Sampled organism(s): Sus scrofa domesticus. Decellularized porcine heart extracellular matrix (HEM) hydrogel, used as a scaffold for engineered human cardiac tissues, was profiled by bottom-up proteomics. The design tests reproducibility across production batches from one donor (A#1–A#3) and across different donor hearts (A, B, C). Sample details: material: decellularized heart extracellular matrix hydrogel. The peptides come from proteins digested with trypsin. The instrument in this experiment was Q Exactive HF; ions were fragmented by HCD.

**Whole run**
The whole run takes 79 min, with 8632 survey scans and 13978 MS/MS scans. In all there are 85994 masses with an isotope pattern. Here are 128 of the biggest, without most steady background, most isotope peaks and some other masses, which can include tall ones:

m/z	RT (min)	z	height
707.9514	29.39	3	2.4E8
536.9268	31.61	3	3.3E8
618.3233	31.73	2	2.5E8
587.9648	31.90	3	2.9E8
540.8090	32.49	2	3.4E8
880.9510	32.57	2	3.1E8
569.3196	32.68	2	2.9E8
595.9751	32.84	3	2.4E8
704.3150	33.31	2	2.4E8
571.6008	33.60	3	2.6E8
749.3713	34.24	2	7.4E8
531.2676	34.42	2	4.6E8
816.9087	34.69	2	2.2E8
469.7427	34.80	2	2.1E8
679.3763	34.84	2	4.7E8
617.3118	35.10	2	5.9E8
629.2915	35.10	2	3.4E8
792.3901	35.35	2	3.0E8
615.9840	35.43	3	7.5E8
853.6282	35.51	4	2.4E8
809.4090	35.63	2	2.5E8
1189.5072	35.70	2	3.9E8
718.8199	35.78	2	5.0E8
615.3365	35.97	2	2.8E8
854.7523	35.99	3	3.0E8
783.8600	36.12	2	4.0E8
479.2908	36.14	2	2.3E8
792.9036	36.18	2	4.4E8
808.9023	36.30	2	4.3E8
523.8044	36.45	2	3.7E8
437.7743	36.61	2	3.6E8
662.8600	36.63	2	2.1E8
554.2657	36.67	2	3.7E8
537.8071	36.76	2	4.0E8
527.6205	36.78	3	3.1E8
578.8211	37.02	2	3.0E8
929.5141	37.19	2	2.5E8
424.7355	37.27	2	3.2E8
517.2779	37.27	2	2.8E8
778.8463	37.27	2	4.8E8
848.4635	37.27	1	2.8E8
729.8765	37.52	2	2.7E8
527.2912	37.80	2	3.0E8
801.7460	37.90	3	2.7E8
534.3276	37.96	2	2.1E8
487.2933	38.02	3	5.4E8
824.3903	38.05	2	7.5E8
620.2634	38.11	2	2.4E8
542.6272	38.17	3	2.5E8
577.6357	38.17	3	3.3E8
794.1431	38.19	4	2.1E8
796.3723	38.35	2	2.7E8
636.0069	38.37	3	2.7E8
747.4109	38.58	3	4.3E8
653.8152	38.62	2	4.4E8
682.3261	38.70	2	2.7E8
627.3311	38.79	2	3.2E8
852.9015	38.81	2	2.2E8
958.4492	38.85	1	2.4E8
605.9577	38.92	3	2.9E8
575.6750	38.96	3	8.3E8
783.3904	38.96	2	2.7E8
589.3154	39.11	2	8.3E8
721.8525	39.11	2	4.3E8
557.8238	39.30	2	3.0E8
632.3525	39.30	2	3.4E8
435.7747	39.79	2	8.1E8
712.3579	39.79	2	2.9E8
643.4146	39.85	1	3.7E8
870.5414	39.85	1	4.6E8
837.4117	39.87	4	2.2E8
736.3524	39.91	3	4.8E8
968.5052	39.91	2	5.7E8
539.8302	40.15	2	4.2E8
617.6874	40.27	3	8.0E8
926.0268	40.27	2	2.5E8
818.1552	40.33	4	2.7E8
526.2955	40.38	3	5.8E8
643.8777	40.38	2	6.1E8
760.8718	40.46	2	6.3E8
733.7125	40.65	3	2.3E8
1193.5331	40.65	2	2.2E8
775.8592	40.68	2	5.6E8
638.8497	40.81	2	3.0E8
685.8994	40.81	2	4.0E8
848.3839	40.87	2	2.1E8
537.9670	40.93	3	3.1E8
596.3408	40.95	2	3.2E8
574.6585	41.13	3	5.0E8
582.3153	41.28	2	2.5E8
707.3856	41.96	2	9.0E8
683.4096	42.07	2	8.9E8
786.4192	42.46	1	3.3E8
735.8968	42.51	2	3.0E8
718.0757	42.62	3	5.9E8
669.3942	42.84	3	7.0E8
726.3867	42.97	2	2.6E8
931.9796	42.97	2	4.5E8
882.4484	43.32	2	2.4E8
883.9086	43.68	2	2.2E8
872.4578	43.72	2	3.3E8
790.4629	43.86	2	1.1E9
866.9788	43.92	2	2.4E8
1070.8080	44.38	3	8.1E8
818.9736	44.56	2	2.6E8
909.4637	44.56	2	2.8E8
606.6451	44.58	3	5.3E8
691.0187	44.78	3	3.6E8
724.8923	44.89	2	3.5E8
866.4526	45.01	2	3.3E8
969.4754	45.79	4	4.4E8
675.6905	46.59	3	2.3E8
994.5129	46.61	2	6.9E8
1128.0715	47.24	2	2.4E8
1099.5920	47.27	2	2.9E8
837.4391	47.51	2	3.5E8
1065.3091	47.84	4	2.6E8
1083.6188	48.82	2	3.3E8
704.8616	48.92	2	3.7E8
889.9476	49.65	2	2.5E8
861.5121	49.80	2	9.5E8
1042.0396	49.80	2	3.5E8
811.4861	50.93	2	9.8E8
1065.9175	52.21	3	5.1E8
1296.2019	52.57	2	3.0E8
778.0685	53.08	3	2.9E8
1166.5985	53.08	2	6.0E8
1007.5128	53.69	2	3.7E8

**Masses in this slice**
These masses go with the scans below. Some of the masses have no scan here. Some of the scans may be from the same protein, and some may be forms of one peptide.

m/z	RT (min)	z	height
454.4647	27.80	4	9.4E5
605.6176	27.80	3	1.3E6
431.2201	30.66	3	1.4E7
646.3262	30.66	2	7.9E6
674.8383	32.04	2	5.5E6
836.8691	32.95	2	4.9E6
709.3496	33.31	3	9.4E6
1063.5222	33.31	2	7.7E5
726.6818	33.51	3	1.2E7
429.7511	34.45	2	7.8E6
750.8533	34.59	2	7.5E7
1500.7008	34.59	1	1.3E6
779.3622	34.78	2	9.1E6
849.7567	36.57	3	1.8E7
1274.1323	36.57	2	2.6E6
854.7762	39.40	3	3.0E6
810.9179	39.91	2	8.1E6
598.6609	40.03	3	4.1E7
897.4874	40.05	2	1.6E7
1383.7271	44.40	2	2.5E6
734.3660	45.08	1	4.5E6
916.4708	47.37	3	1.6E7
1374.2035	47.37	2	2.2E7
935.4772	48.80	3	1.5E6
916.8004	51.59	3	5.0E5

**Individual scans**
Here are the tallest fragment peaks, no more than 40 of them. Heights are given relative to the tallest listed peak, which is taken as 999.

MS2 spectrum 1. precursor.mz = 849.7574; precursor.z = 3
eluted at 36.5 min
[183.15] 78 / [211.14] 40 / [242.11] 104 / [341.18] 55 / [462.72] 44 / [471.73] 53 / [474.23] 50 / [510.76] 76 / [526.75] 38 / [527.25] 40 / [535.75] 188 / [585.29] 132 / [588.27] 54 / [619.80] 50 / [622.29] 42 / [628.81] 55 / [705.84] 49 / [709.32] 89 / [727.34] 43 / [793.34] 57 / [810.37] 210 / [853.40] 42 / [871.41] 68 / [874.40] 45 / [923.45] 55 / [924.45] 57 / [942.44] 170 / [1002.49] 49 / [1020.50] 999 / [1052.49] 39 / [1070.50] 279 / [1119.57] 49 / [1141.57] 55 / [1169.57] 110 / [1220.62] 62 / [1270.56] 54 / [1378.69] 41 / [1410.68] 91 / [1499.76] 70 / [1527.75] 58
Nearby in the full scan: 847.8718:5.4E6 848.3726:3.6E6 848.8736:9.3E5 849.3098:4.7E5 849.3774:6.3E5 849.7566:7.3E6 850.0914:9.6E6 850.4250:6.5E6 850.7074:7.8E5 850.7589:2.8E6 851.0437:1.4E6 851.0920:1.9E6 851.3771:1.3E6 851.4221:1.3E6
Assignment: ETSRPNWAQVSATVPITSC[Carbamidomethyl]SVEK
Conf.: 0.99
Next best: -
Source protein: Titin (A0A8D0P1X1)
Peak identities:
| m/z | ion |
|---|---|
| 622.29 | y5 |
| 709.32 | y6 |
| 810.37 | y7 |
| 923.45 | y8 |
| 1020.50 | y9 |
| 510.76 | y9^2 |
| 1119.57 | y10 |
| 1220.62 | y11 |
| 1378.69 | y13 |
| 474.23 | b4 |
| 871.41 | b7 |
| 942.44 | b8 |
| 471.73 | b8^2 |
| 1070.50 | b9 |
| 535.75 | b9^2 |
| 1169.57 | b10 |
| 585.29 | b10^2 |
| 628.81 | b11^2 |
| 1527.75 | b14 |
| 793.34 | y7-17 |
| 1002.49 | y9-18 |
| 853.40 | b7-18 |
| 462.72 | b8-18^2 |
| 1052.49 | b9-18 |
| 526.75 | b9-18^2 |
| 527.25 | b9-17^2 |
| 619.80 | b11-18^2 |
| 1410.68 | b13-18 |
| 705.84 | b13-18^2 |
| 1141.57 | a10 |
| 1499.76 | a14 |
| 183.15 | int(PI-28) |
| 211.14 | int(PI) |
| 924.45 | y8 iso1 |

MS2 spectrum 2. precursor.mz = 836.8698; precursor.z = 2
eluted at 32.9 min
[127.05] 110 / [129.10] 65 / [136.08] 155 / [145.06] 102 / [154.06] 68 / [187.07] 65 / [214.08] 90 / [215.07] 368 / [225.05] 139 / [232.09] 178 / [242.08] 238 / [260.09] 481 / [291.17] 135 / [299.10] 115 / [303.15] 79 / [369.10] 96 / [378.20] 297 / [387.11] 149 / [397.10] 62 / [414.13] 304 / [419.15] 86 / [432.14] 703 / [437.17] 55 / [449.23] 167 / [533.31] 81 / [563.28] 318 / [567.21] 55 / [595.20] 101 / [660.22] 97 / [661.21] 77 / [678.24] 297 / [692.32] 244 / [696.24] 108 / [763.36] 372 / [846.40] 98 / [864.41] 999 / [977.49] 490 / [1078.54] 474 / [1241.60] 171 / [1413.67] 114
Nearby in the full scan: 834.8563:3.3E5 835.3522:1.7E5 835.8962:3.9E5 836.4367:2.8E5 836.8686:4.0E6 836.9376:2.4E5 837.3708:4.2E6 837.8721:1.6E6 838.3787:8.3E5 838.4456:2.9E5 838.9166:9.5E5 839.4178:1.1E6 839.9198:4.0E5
Assignment: [Carbamidomethyl]-DSGDYTITAENASGSK
Conf.: 0.65
Next best: -
Source protein: Titin (A0A8D0P1X1), if the peptide is right
Peak identities:
| m/z | ion |
|---|---|
| 291.17 | y3 |
| 378.20 | y4 |
| 449.23 | y5 |
| 563.28 | y6 |
| 692.32 | y7 |
| 763.36 | y8 |
| 864.41 | y9 |
| 977.49 | y10 |
| 1078.54 | y11 |
| 1241.60 | y12 |
| 260.09 | b2 |
| 432.14 | b4 |
| 595.20 | b5 |
| 696.24 | b6 |
| 129.10 | y1-18 |
| 846.40 | y9-18 |
| 242.08 | b2-18 |
| 299.10 | b3-18 |
| 414.13 | b4-18 |
| 678.24 | b6-18 |
| 145.06 | a1 |
| 232.09 | a2 |
| 567.21 | a5 |
| 437.17 | int(GDYT) |
| 136.08 | immonium Y |

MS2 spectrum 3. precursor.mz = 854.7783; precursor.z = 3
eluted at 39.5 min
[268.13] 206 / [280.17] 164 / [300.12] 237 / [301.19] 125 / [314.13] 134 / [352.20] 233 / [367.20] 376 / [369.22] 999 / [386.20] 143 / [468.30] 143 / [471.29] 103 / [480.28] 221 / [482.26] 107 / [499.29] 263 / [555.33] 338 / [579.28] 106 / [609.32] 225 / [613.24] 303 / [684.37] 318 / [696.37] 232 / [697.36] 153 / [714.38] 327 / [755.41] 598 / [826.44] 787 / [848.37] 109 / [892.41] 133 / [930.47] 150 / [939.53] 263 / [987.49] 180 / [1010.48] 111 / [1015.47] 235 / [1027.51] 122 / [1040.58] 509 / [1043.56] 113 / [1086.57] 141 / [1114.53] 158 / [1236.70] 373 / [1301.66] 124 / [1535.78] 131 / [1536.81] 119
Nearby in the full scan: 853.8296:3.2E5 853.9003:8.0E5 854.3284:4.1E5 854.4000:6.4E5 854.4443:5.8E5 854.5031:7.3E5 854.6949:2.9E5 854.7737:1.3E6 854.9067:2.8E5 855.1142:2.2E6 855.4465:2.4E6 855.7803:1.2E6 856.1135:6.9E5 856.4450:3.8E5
Assignment: TAVNISQPSEPSDPVTIAAESVPPR
Conf.: 0.99
Next best: -
Source protein: Titin (A0A8D0P1X1)
Peak identities:
| m/z | ion |
|---|---|
| 369.22 | y3 |
| 468.30 | y4 |
| 555.33 | y5 |
| 684.37 | y6 |
| 755.41 | y7 |
| 826.44 | y8 |
| 939.53 | y9 |
| 1040.58 | y10 |
| 1236.70 | y12 |
| 386.20 | b4 |
| 499.29 | b5 |
| 714.38 | b7 |
| 1027.51 | b10 |
| 352.20 | y3-17 |
| 482.26 | b5-17 |
| 696.37 | b7-18 |
| 697.36 | b7-17 |
| 1010.48 | b10-17 |
| 471.29 | a5 |
| 300.12 | int(PSD) |
| 314.13 | int(PSE) |
| 613.24 | int(PSEPSD) |

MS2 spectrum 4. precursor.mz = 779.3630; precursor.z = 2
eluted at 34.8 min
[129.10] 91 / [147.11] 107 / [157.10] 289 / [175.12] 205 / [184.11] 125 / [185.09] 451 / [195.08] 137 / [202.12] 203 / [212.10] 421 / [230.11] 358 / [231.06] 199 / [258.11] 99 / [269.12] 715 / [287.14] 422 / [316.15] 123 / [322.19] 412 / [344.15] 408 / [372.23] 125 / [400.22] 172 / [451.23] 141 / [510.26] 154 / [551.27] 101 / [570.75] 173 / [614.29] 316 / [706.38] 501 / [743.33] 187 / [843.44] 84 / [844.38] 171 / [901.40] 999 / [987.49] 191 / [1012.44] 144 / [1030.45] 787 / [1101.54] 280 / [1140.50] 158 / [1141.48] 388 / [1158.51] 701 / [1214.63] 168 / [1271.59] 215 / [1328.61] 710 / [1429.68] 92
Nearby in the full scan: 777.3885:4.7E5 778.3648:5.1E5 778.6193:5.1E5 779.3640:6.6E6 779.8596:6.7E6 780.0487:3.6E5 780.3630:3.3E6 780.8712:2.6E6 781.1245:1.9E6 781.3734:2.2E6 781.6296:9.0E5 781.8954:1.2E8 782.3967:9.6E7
Assignment: [Carbamidomethyl]-ATGLQEGTEYEFR
Conf.: 0.75
Next best: -
Source protein: Titin (A0A8D0P1X1), if the peptide is right
Peak identities:
| m/z | ion |
|---|---|
| 175.12 | y1 |
| 322.19 | y2 |
| 451.23 | y3 |
| 614.29 | y4 |
| 743.33 | y5 |
| 844.38 | y6 |
| 901.40 | y7 |
| 1030.45 | y8 |
| 1158.51 | y9 |
| 1271.59 | y10 |
| 1328.61 | y11 |
| 230.11 | b2 |
| 287.14 | b3 |
| 400.22 | b4 |
| 1012.44 | y8-18 |
| 1140.50 | y9-18 |
| 1141.48 | y9-17 |
| 570.75 | y9-18^2 |
| 212.10 | b2-18 |
| 269.12 | b3-18 |
| 202.12 | a2 |
| 372.23 | a4 |
| 258.11 | int(QE) |

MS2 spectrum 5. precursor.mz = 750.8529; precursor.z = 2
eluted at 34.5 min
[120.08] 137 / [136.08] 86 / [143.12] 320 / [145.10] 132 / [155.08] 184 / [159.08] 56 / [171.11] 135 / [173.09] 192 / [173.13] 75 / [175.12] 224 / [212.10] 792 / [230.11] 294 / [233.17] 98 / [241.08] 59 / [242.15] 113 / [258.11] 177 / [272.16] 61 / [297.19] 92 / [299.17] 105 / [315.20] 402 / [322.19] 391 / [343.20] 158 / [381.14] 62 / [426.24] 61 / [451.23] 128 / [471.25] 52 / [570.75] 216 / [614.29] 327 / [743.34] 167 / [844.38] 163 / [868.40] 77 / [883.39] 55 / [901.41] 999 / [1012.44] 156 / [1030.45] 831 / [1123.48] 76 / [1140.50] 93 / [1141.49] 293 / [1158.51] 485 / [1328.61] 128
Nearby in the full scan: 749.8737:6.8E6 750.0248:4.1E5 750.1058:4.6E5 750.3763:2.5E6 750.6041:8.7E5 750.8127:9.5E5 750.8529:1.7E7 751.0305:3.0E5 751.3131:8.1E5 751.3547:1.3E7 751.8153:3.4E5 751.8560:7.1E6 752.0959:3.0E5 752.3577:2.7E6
Assignment: ATGLQEGTEYEFR
Conf.: 0.99
Next best: -
Source protein: Titin (A0A8D0P1X1)
Peak identities:
| m/z | ion |
|---|---|
| 175.12 | y1 |
| 322.19 | y2 |
| 451.23 | y3 |
| 614.29 | y4 |
| 743.34 | y5 |
| 844.38 | y6 |
| 901.41 | y7 |
| 1030.45 | y8 |
| 1158.51 | y9 |
| 1328.61 | y11 |
| 173.09 | b2 |
| 230.11 | b3 |
| 343.20 | b4 |
| 471.25 | b5 |
| 883.39 | y7-18 |
| 1012.44 | y8-18 |
| 1140.50 | y9-18 |
| 1141.49 | y9-17 |
| 570.75 | y9-18^2 |
| 155.08 | b2-18 |
| 212.10 | b3-18 |
| 145.10 | a2 |
| 315.20 | a4 |
| 143.12 | int(GL-28) |
| 159.08 | int(TG) |
| 171.11 | int(GL) |
| 242.15 | int(LQ) |
| 258.11 | int(QE) |
| 272.16 | int(TGL) |
| 299.17 | int(GLQ) |
| 120.08 | immonium F |
| 136.08 | immonium Y |

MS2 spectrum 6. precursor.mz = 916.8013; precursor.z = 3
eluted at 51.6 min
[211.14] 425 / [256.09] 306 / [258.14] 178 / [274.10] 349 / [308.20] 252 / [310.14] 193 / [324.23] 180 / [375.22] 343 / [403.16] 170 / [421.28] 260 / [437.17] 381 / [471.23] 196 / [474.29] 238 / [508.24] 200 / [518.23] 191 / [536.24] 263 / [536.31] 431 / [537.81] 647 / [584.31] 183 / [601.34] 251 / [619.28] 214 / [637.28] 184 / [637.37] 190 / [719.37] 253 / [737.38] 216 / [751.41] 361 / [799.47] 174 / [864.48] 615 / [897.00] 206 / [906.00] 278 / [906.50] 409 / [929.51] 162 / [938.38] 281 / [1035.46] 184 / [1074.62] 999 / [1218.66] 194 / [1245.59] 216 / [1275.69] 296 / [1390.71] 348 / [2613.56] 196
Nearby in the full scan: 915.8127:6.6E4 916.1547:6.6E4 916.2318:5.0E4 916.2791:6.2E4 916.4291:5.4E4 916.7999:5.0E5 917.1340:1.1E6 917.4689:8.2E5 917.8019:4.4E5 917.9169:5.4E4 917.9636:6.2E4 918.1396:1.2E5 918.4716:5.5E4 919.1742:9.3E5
Assignment: N[Deamidated]SAYVTWDPPIIDGGSPIINYVVEK
Conf.: 0.98
Next best: -
Source protein: Titin (A0A8D0P1X1)
Peak identities:
| m/z | ion |
|---|---|
| 375.22 | y3 |
| 474.29 | y4 |
| 637.37 | y5 |
| 751.41 | y6 |
| 864.48 | y7 |
| 1074.62 | y9 |
| 537.81 | y9^2 |
| 1218.66 | y11 |
| 1275.69 | y12 |
| 1390.71 | y13 |
| 906.00 | y17^2 |
| 274.10 | b3 |
| 437.17 | b4 |
| 536.24 | b5 |
| 637.28 | b6 |
| 938.38 | b8 |
| 1035.46 | b9 |
| 1245.59 | b11 |
| 258.14 | y2-18 |
| 601.34 | y11-17^2 |
| 897.00 | y17-18^2 |
| 256.09 | b3-18 |
| 518.23 | b5-18 |
| 619.28 | b6-18 |
| 508.24 | a5 |
| 211.14 | int(PI) |
| 308.20 | int(PPI) |
| 310.14 | int(DPP) |
| 324.23 | int(PII) |
| 403.16 | int(TWD) |
| 421.28 | int(PPII) |
| 536.31 | int(PPIID) |
| 906.50 | y17^2 iso1 |

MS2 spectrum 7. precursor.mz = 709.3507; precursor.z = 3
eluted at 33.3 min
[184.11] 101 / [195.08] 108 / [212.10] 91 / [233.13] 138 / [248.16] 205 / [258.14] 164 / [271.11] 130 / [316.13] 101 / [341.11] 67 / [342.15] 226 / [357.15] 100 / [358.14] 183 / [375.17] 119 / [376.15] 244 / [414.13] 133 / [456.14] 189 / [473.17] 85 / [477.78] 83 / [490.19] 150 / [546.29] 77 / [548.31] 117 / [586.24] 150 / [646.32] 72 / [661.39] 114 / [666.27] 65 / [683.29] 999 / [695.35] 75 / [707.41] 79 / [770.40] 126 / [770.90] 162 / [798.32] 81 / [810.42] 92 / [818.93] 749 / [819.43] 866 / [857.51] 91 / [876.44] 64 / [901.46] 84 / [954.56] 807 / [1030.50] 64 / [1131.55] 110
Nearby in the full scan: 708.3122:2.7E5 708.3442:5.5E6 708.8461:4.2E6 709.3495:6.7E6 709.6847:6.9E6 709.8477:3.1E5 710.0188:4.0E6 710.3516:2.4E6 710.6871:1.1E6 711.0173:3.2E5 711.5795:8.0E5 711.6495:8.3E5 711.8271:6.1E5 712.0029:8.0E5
Assignment: NPYDPPGRC[Carbamidomethyl]DPPVISNVTK
Conf.: 0.99
Next best: -
Source protein: Titin (A0A8D0P1X1)
Peak identities:
| m/z | ion |
|---|---|
| 248.16 | y2 |
| 548.31 | y5 |
| 661.39 | y6 |
| 857.51 | y8 |
| 954.56 | y9 |
| 477.78 | y9^2 |
| 770.40 | y14^2 |
| 818.93 | y15^2 |
| 876.44 | y16^2 |
| 212.10 | b2 |
| 375.17 | b3 |
| 490.19 | b4 |
| 810.42 | y15-17^2 |
| 195.08 | b2-17 |
| 357.15 | b3-18 |
| 358.14 | b3-17 |
| 473.17 | b4-17 |
| 184.11 | a2 |
| 376.15 | int(PYD) |
| 683.29 | int(PPGRC[Carbamidomethyl]D) |
| 770.90 | y14^2 iso1 |
| 819.43 | y15^2 iso1 |

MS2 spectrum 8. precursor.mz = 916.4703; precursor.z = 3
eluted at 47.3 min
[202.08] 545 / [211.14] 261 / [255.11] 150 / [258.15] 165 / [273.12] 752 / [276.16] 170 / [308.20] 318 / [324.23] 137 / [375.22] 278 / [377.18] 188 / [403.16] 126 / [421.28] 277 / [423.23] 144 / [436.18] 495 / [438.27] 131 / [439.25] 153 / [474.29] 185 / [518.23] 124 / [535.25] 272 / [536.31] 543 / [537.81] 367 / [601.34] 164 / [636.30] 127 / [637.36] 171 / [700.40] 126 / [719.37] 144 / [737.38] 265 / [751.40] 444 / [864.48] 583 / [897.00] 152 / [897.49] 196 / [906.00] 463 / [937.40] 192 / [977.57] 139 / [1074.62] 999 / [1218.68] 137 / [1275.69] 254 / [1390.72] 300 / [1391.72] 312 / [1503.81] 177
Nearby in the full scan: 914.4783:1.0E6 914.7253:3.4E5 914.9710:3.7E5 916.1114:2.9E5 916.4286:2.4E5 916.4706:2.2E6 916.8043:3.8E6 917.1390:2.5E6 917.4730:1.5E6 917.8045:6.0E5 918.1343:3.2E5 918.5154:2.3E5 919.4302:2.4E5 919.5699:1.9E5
Against scan 6, this peptide measures about 0.99 Da lighter. Shared peaks include that scan's y6, y7, y9, y9^2, y11, y12, y13 and y17^2. Moved by the same mass: that scan's b4 to 436.18, b5 to 535.25, b8 to 937.40.
Assignment: NSAYVTWDPPIIDGGSPIINYVVEK
Conf.: 0.99
Next best: -
Source protein: Titin (A0A8D0P1X1)
Peak identities:
| m/z | ion |
|---|---|
| 276.16 | y2 |
| 375.22 | y3 |
| 474.29 | y4 |
| 637.36 | y5 |
| 751.40 | y6 |
| 864.48 | y7 |
| 977.57 | y8 |
| 1074.62 | y9 |
| 537.81 | y9^2 |
| 1218.68 | y11 |
| 1275.69 | y12 |
| 1390.72 | y13 |
| 1503.81 | y14 |
| 906.00 | y17^2 |
| 202.08 | b2 |
| 273.12 | b3 |
| 436.18 | b4 |
| 535.25 | b5 |
| 636.30 | b6 |
| 937.40 | b8 |
| 258.15 | y2-18 |
| 897.00 | y17-18^2 |
| 897.49 | y17-17^2 |
| 255.11 | b3-18 |
| 518.23 | b5-17 |
| 211.14 | int(PI) |
| 308.20 | int(PPI) |
| 324.23 | int(PII) |
| 377.18 | int(NYV) |
| 421.28 | int(PPII) |
| 423.23 | int(DPPI) |
| 438.27 | int(PIIN) |
| 439.25 | int(PIID) |
| 536.31 | int(PPIID) |
| 700.40 | int(PIINYV) |
| 1391.72 | y13 iso1 |

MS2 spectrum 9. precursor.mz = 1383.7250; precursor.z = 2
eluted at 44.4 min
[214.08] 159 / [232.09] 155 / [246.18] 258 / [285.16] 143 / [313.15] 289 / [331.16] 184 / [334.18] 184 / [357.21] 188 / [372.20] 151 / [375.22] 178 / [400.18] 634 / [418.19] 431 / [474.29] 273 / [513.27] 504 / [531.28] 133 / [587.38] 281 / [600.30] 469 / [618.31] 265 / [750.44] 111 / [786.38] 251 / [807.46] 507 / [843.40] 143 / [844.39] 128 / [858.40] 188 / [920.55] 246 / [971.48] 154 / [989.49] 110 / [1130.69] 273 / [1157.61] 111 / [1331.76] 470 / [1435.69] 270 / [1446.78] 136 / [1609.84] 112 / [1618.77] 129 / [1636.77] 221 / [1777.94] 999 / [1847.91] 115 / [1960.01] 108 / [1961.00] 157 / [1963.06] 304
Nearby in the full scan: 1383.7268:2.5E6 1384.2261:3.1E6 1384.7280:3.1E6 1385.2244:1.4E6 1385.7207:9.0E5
Assignment: [Carbamidomethyl]-SSVSLSWGKPAYDGGSPIIGYLVEVK
Conf.: 0.75
Next best: -
Source protein: Titin (A0A8D0P1X1), if the peptide is right
Peak identities:
| m/z | ion |
|---|---|
| 246.18 | y2 |
| 375.22 | y3 |
| 474.29 | y4 |
| 587.38 | y5 |
| 750.44 | y6 |
| 807.46 | y7 |
| 920.55 | y8 |
| 1130.69 | y10 |
| 1331.76 | y13 |
| 1446.78 | y14 |
| 1609.84 | y15 |
| 1777.94 | y17 |
| 1963.06 | y19 |
| 232.09 | b2 |
| 331.16 | b3 |
| 418.19 | b4 |
| 531.28 | b5 |
| 618.31 | b6 |
| 1157.61 | b11 |
| 1435.69 | b13 |
| 1636.77 | b16 |
| 357.21 | y3-18 |
| 214.08 | b2-18 |
| 313.15 | b3-18 |
| 400.18 | b4-18 |
| 513.27 | b5-18 |
| 600.30 | b6-18 |
| 786.38 | b7-18 |
| 843.40 | b8-18 |
| 971.48 | b9-18 |
| 1618.77 | b16-18 |
| 858.40 | b17-18^2 |
| 334.18 | int(IGY) |
| 372.20 | int(WGK) |

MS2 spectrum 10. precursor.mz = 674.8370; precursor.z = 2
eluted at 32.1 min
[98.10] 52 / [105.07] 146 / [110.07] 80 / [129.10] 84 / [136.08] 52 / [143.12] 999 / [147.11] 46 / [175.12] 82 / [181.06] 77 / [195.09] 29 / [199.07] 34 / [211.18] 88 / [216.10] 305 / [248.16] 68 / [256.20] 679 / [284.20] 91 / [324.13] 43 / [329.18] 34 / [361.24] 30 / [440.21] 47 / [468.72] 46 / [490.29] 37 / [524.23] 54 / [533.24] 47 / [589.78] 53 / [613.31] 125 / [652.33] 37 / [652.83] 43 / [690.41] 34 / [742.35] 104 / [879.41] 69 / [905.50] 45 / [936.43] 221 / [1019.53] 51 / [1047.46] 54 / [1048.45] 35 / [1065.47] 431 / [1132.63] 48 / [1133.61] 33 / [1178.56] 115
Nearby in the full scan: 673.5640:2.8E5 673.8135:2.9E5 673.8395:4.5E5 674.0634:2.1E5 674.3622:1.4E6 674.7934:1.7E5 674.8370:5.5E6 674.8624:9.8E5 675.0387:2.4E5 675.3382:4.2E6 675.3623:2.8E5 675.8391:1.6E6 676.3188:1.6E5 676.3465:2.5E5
Assignment: [Carbamidomethyl]-LIEGHEYQFR
Conf.: 0.75
Next best: -
Source protein: Titin (A0A8D0P1X1), if the peptide is right
Peak identities:
| m/z | ion |
|---|---|
| 175.12 | y1 |
| 613.31 | y4 |
| 742.35 | y5 |
| 879.41 | y6 |
| 440.21 | y6^2 |
| 936.43 | y7 |
| 468.72 | y7^2 |
| 1065.47 | y8 |
| 533.24 | y8^2 |
| 1178.56 | y9 |
| 589.78 | y9^2 |
| 284.20 | b2 |
| 1047.46 | y8-18 |
| 1048.45 | y8-17 |
| 524.23 | y8-18^2 |
| 143.12 | a1 |
| 256.20 | a2 |
| 195.09 | int(GH) |
| 324.13 | int(EGH) |
| 110.07 | immonium H |
| 136.08 | immonium Y |

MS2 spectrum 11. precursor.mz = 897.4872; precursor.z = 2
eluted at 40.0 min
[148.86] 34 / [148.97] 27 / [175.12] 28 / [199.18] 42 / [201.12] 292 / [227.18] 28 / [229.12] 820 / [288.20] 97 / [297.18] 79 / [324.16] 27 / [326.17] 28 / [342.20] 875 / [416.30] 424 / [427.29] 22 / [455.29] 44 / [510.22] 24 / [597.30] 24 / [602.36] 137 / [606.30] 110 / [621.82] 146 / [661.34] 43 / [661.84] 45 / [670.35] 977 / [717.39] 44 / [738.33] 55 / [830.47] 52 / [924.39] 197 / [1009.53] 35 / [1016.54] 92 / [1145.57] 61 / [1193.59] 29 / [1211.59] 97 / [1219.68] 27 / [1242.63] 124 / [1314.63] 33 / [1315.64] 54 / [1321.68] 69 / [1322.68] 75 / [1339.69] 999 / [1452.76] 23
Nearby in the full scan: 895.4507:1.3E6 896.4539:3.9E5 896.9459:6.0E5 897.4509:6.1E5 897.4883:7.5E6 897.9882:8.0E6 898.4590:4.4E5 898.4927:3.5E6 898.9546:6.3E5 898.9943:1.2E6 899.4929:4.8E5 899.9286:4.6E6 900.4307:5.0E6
Assignment: DILIPPEGELDADLRK
Conf.: 0.99
Next best: -
Source protein: Titin (A0A8D0P1X1)
Peak identities:
| m/z | ion |
|---|---|
| 416.30 | y3 |
| 602.36 | y5 |
| 717.39 | y6 |
| 830.47 | y7 |
| 1016.54 | y9 |
| 1242.63 | y11 |
| 621.82 | y11^2 |
| 1339.69 | y12 |
| 670.35 | y12^2 |
| 1452.76 | y13 |
| 229.12 | b2 |
| 342.20 | b3 |
| 455.29 | b4 |
| 1321.68 | y12-18 |
| 661.34 | y12-18^2 |
| 661.84 | y12-17^2 |
| 201.12 | a2 |
| 427.29 | a4 |
| 199.18 | int(IL-28) |
| 227.18 | int(IL) |
| 324.16 | int(PPE) |
| 510.22 | int(PPEGE) |
| 1322.68 | y12-18 iso1 |

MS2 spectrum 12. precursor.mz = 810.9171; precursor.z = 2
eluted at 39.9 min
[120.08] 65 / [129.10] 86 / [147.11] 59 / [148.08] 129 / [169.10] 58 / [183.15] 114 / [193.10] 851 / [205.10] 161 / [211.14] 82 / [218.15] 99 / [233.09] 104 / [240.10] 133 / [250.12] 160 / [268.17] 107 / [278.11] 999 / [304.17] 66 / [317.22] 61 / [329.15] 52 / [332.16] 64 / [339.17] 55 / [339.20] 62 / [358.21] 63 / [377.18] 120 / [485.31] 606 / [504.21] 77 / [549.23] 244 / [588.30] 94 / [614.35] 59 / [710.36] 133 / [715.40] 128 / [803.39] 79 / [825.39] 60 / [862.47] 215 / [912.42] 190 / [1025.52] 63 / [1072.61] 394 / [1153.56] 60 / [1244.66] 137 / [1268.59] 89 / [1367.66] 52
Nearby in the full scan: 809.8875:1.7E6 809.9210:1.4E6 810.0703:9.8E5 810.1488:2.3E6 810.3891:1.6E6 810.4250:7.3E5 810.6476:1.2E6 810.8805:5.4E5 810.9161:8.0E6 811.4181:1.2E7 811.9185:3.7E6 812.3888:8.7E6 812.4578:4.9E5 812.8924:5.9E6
Assignment: [Carbamidomethyl]-YGVGDPIFTEPAVAK
Conf.: 0.75
Next best: -
Source protein: Titin (A0A8D0P1X1), if the peptide is right
Peak identities:
| m/z | ion |
|---|---|
| 147.11 | y1 |
| 218.15 | y2 |
| 317.22 | y3 |
| 485.31 | y5 |
| 614.35 | y6 |
| 715.40 | y7 |
| 862.47 | y8 |
| 1072.61 | y10 |
| 1244.66 | y12 |
| 278.11 | b2 |
| 377.18 | b3 |
| 549.23 | b5 |
| 129.10 | y1-18 |
| 193.10 | a1 |
| 250.12 | a2 |
| 169.10 | int(PA) |
| 183.15 | int(PI-28) |
| 211.14 | int(PI) |
| 268.17 | int(PAV) |
| 329.15 | int(GVGD) |
| 339.20 | int(PAVA) |
| 358.21 | int(PIF) |
| 588.30 | int(PIFTE) |
| 120.08 | immonium F |

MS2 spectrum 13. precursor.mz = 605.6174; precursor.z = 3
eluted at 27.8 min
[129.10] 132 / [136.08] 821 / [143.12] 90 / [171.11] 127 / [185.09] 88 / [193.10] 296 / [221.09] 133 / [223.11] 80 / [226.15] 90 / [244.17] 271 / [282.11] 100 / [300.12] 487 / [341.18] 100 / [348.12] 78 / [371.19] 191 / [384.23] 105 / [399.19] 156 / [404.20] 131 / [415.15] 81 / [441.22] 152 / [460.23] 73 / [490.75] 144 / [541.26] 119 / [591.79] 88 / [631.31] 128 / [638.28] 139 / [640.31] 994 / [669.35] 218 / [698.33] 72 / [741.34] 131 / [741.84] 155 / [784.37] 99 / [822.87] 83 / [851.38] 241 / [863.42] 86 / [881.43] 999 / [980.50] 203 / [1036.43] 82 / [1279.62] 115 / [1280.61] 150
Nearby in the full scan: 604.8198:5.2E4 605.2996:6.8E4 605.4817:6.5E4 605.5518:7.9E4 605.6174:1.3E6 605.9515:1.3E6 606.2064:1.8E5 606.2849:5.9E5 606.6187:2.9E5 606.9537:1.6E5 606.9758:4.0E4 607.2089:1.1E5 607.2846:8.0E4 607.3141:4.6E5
Assignment: IGYSDPSDVPDKHC[Carbamidomethyl]PK
Conf.: 0.99
Next best: -
Source protein: Titin (A0A8D0P1X1)
Peak identities:
| m/z | ion |
|---|---|
| 244.17 | y2 |
| 404.20 | y3 |
| 541.26 | y4 |
| 669.35 | y5 |
| 784.37 | y6 |
| 881.43 | y7 |
| 441.22 | y7^2 |
| 980.50 | y8 |
| 490.75 | y8^2 |
| 591.79 | y10^2 |
| 1279.62 | y11 |
| 640.31 | y11^2 |
| 741.34 | y13^2 |
| 822.87 | y14^2 |
| 851.38 | y15^2 |
| 171.11 | b2 |
| 129.10 | y1-18 |
| 226.15 | y2-18 |
| 863.42 | y7-18 |
| 631.31 | y11-18^2 |
| 143.12 | a2 |
| 185.09 | int(PS) |
| 193.10 | int(GY-28) |
| 221.09 | int(GY) |
| 282.11 | int(SDP-18) |
| 300.12 | int(SDP) |
| 341.18 | int(PDK) |
| 399.19 | int(PSDV) |
| 415.15 | int(DPSD) |
| 638.28 | int(PDKHC[Carbamidomethyl]) |
| 136.08 | immonium Y |
| 741.84 | y13^2 iso1 |
| 1280.61 | y11 iso1 |

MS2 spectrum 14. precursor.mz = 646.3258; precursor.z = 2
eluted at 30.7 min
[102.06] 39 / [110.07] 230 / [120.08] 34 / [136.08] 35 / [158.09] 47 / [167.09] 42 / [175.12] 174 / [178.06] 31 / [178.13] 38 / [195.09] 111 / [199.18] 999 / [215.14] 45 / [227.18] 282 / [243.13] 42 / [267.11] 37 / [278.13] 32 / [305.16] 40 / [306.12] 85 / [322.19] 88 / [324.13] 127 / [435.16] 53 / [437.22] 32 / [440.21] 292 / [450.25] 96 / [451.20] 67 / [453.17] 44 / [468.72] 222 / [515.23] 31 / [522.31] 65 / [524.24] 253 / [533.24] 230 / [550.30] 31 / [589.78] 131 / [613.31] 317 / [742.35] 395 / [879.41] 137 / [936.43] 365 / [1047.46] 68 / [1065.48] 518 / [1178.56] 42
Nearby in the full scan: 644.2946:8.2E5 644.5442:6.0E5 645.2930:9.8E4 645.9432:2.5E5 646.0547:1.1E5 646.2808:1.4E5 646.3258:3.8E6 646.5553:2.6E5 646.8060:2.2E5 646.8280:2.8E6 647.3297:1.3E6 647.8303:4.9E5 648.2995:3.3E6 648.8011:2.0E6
Assignment: LIEGHEYQFR
Conf.: 0.99
Next best: -
Source protein: Titin (A0A8D0P1X1)
Peak identities:
| m/z | ion |
|---|---|
| 175.12 | y1 |
| 322.19 | y2 |
| 450.25 | y3 |
| 613.31 | y4 |
| 742.35 | y5 |
| 879.41 | y6 |
| 440.21 | y6^2 |
| 936.43 | y7 |
| 468.72 | y7^2 |
| 1065.48 | y8 |
| 533.24 | y8^2 |
| 1178.56 | y9 |
| 589.78 | y9^2 |
| 227.18 | b2 |
| 550.30 | b5 |
| 158.09 | y1-17 |
| 305.16 | y2-17 |
| 1047.46 | y8-18 |
| 524.24 | y8-18^2 |
| 199.18 | a2 |
| 522.31 | a5 |
| 167.09 | int(GH-28) |
| 195.09 | int(GH) |
| 215.14 | int(IE-28) |
| 243.13 | int(IE) |
| 267.11 | int(HE) |
| 306.12 | int(EGH-18) |
| 324.13 | int(EGH) |
| 437.22 | int(IEGH) |
| 453.17 | int(EGHE) |
| 102.06 | immonium E |
| 110.07 | immonium H |
| 120.08 | immonium F |
| 136.08 | immonium Y |

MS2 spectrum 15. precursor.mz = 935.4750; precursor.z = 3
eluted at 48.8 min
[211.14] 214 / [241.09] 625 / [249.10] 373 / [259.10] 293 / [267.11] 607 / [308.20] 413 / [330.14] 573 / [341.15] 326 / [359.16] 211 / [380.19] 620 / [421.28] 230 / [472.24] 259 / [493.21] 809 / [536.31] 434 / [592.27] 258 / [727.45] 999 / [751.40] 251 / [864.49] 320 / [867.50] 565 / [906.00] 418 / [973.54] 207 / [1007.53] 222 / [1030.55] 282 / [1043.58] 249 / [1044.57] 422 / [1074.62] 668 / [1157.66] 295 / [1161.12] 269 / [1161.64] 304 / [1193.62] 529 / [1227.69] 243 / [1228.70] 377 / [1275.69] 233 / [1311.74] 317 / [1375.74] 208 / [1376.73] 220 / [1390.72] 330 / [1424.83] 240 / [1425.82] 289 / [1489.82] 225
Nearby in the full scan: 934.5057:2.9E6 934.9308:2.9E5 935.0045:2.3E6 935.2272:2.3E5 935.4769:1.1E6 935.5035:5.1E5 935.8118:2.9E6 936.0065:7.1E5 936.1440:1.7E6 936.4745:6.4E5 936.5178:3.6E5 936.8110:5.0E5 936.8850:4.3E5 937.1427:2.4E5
Assignment: [Carbamidomethyl]-NSAYVTWDPPIIDGGSPIINYVVEK
Conf.: 0.40
Next best: -
Source protein: Titin (A0A8D0P1X1), if the peptide is right
Peak identities:
| m/z | ion |
|---|---|
| 751.40 | y6 |
| 864.49 | y7 |
| 1074.62 | y9 |
| 1161.64 | y10 |
| 1275.69 | y12 |
| 1390.72 | y13 |
| 906.00 | y17^2 |
| 259.10 | b2 |
| 330.14 | b3 |
| 493.21 | b4 |
| 592.27 | b5 |
| 241.09 | b2-18 |
| 308.20 | int(PPI) |
| 421.28 | int(PPII) |
| 536.31 | int(PPIID) |

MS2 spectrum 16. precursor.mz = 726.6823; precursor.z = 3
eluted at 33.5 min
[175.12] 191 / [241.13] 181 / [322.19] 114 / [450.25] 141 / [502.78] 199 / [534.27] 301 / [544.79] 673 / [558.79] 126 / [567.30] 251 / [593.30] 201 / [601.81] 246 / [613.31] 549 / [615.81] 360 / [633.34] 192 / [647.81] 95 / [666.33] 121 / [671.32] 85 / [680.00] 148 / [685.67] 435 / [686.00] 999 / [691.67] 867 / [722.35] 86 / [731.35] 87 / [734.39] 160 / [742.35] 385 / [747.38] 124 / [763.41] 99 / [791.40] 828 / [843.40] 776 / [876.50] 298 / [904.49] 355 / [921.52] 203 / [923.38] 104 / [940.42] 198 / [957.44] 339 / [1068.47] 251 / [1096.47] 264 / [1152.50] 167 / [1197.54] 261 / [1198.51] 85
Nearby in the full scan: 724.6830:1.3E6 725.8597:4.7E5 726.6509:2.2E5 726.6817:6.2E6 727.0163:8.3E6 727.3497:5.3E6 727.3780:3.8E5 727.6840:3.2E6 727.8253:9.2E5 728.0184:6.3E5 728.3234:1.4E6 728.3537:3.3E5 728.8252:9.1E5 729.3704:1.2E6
Assignment: no confident match

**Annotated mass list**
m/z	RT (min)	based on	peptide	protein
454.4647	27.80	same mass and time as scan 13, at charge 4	IGYSDPSDVPDKHC[Carbamidomethyl]PK	Titin (A0A8D0P1X1)
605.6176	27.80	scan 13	IGYSDPSDVPDKHC[Carbamidomethyl]PK	Titin (A0A8D0P1X1)
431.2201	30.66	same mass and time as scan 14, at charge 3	LIEGHEYQFR	Titin (A0A8D0P1X1)
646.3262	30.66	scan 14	LIEGHEYQFR	Titin (A0A8D0P1X1)
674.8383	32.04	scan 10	[Carbamidomethyl]-LIEGHEYQFR (uncertain)	Titin (A0A8D0P1X1), if the peptide is right
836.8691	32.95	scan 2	[Carbamidomethyl]-DSGDYTITAENASGSK (uncertain)	Titin (A0A8D0P1X1), if the peptide is right
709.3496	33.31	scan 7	NPYDPPGRC[Carbamidomethyl]DPPVISNVTK	Titin (A0A8D0P1X1)
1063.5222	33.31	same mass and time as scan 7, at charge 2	NPYDPPGRC[Carbamidomethyl]DPPVISNVTK	Titin (A0A8D0P1X1)
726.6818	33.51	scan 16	unknown	-
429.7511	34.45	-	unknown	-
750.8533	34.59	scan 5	ATGLQEGTEYEFR	Titin (A0A8D0P1X1)
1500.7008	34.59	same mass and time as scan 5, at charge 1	ATGLQEGTEYEFR	Titin (A0A8D0P1X1)
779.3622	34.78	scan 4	[Carbamidomethyl]-ATGLQEGTEYEFR (uncertain)	Titin (A0A8D0P1X1), if the peptide is right
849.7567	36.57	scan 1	ETSRPNWAQVSATVPITSC[Carbamidomethyl]SVEK	Titin (A0A8D0P1X1)
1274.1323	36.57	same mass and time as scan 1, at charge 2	ETSRPNWAQVSATVPITSC[Carbamidomethyl]SVEK	Titin (A0A8D0P1X1)
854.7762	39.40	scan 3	TAVNISQPSEPSDPVTIAAESVPPR	Titin (A0A8D0P1X1)
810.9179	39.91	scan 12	[Carbamidomethyl]-YGVGDPIFTEPAVAK (uncertain)	Titin (A0A8D0P1X1), if the peptide is right
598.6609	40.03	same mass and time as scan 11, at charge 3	DILIPPEGELDADLRK	Titin (A0A8D0P1X1)
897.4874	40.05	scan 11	DILIPPEGELDADLRK	Titin (A0A8D0P1X1)
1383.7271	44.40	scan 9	[Carbamidomethyl]-SSVSLSWGKPAYDGGSPIIGYLVEVK (uncertain)	Titin (A0A8D0P1X1), if the peptide is right
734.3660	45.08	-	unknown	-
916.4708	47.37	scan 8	NSAYVTWDPPIIDGGSPIINYVVEK	Titin (A0A8D0P1X1)
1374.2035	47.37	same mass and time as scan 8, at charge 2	NSAYVTWDPPIIDGGSPIINYVVEK	Titin (A0A8D0P1X1)
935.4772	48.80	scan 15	[Carbamidomethyl]-NSAYVTWDPPIIDGGSPIINYVVEK (only a guess)	Titin (A0A8D0P1X1), if the peptide is right
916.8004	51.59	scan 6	N[Deamidated]SAYVTWDPPIIDGGSPIINYVVEK	Titin (A0A8D0P1X1)

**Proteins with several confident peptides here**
- Scans 1, 3, 5, 6, 7, 8, 11, 13 and 14: 8 peptides of Titin (A0A8D0P1X1). These scans cover residues 12878-12902, 13037-13069, 13091-13109, 13157-13169, 13278-13309 and 13409-13433 of its 27034 residues. Scans 2, 4, 9, 10, 12 and 15 may belong here too.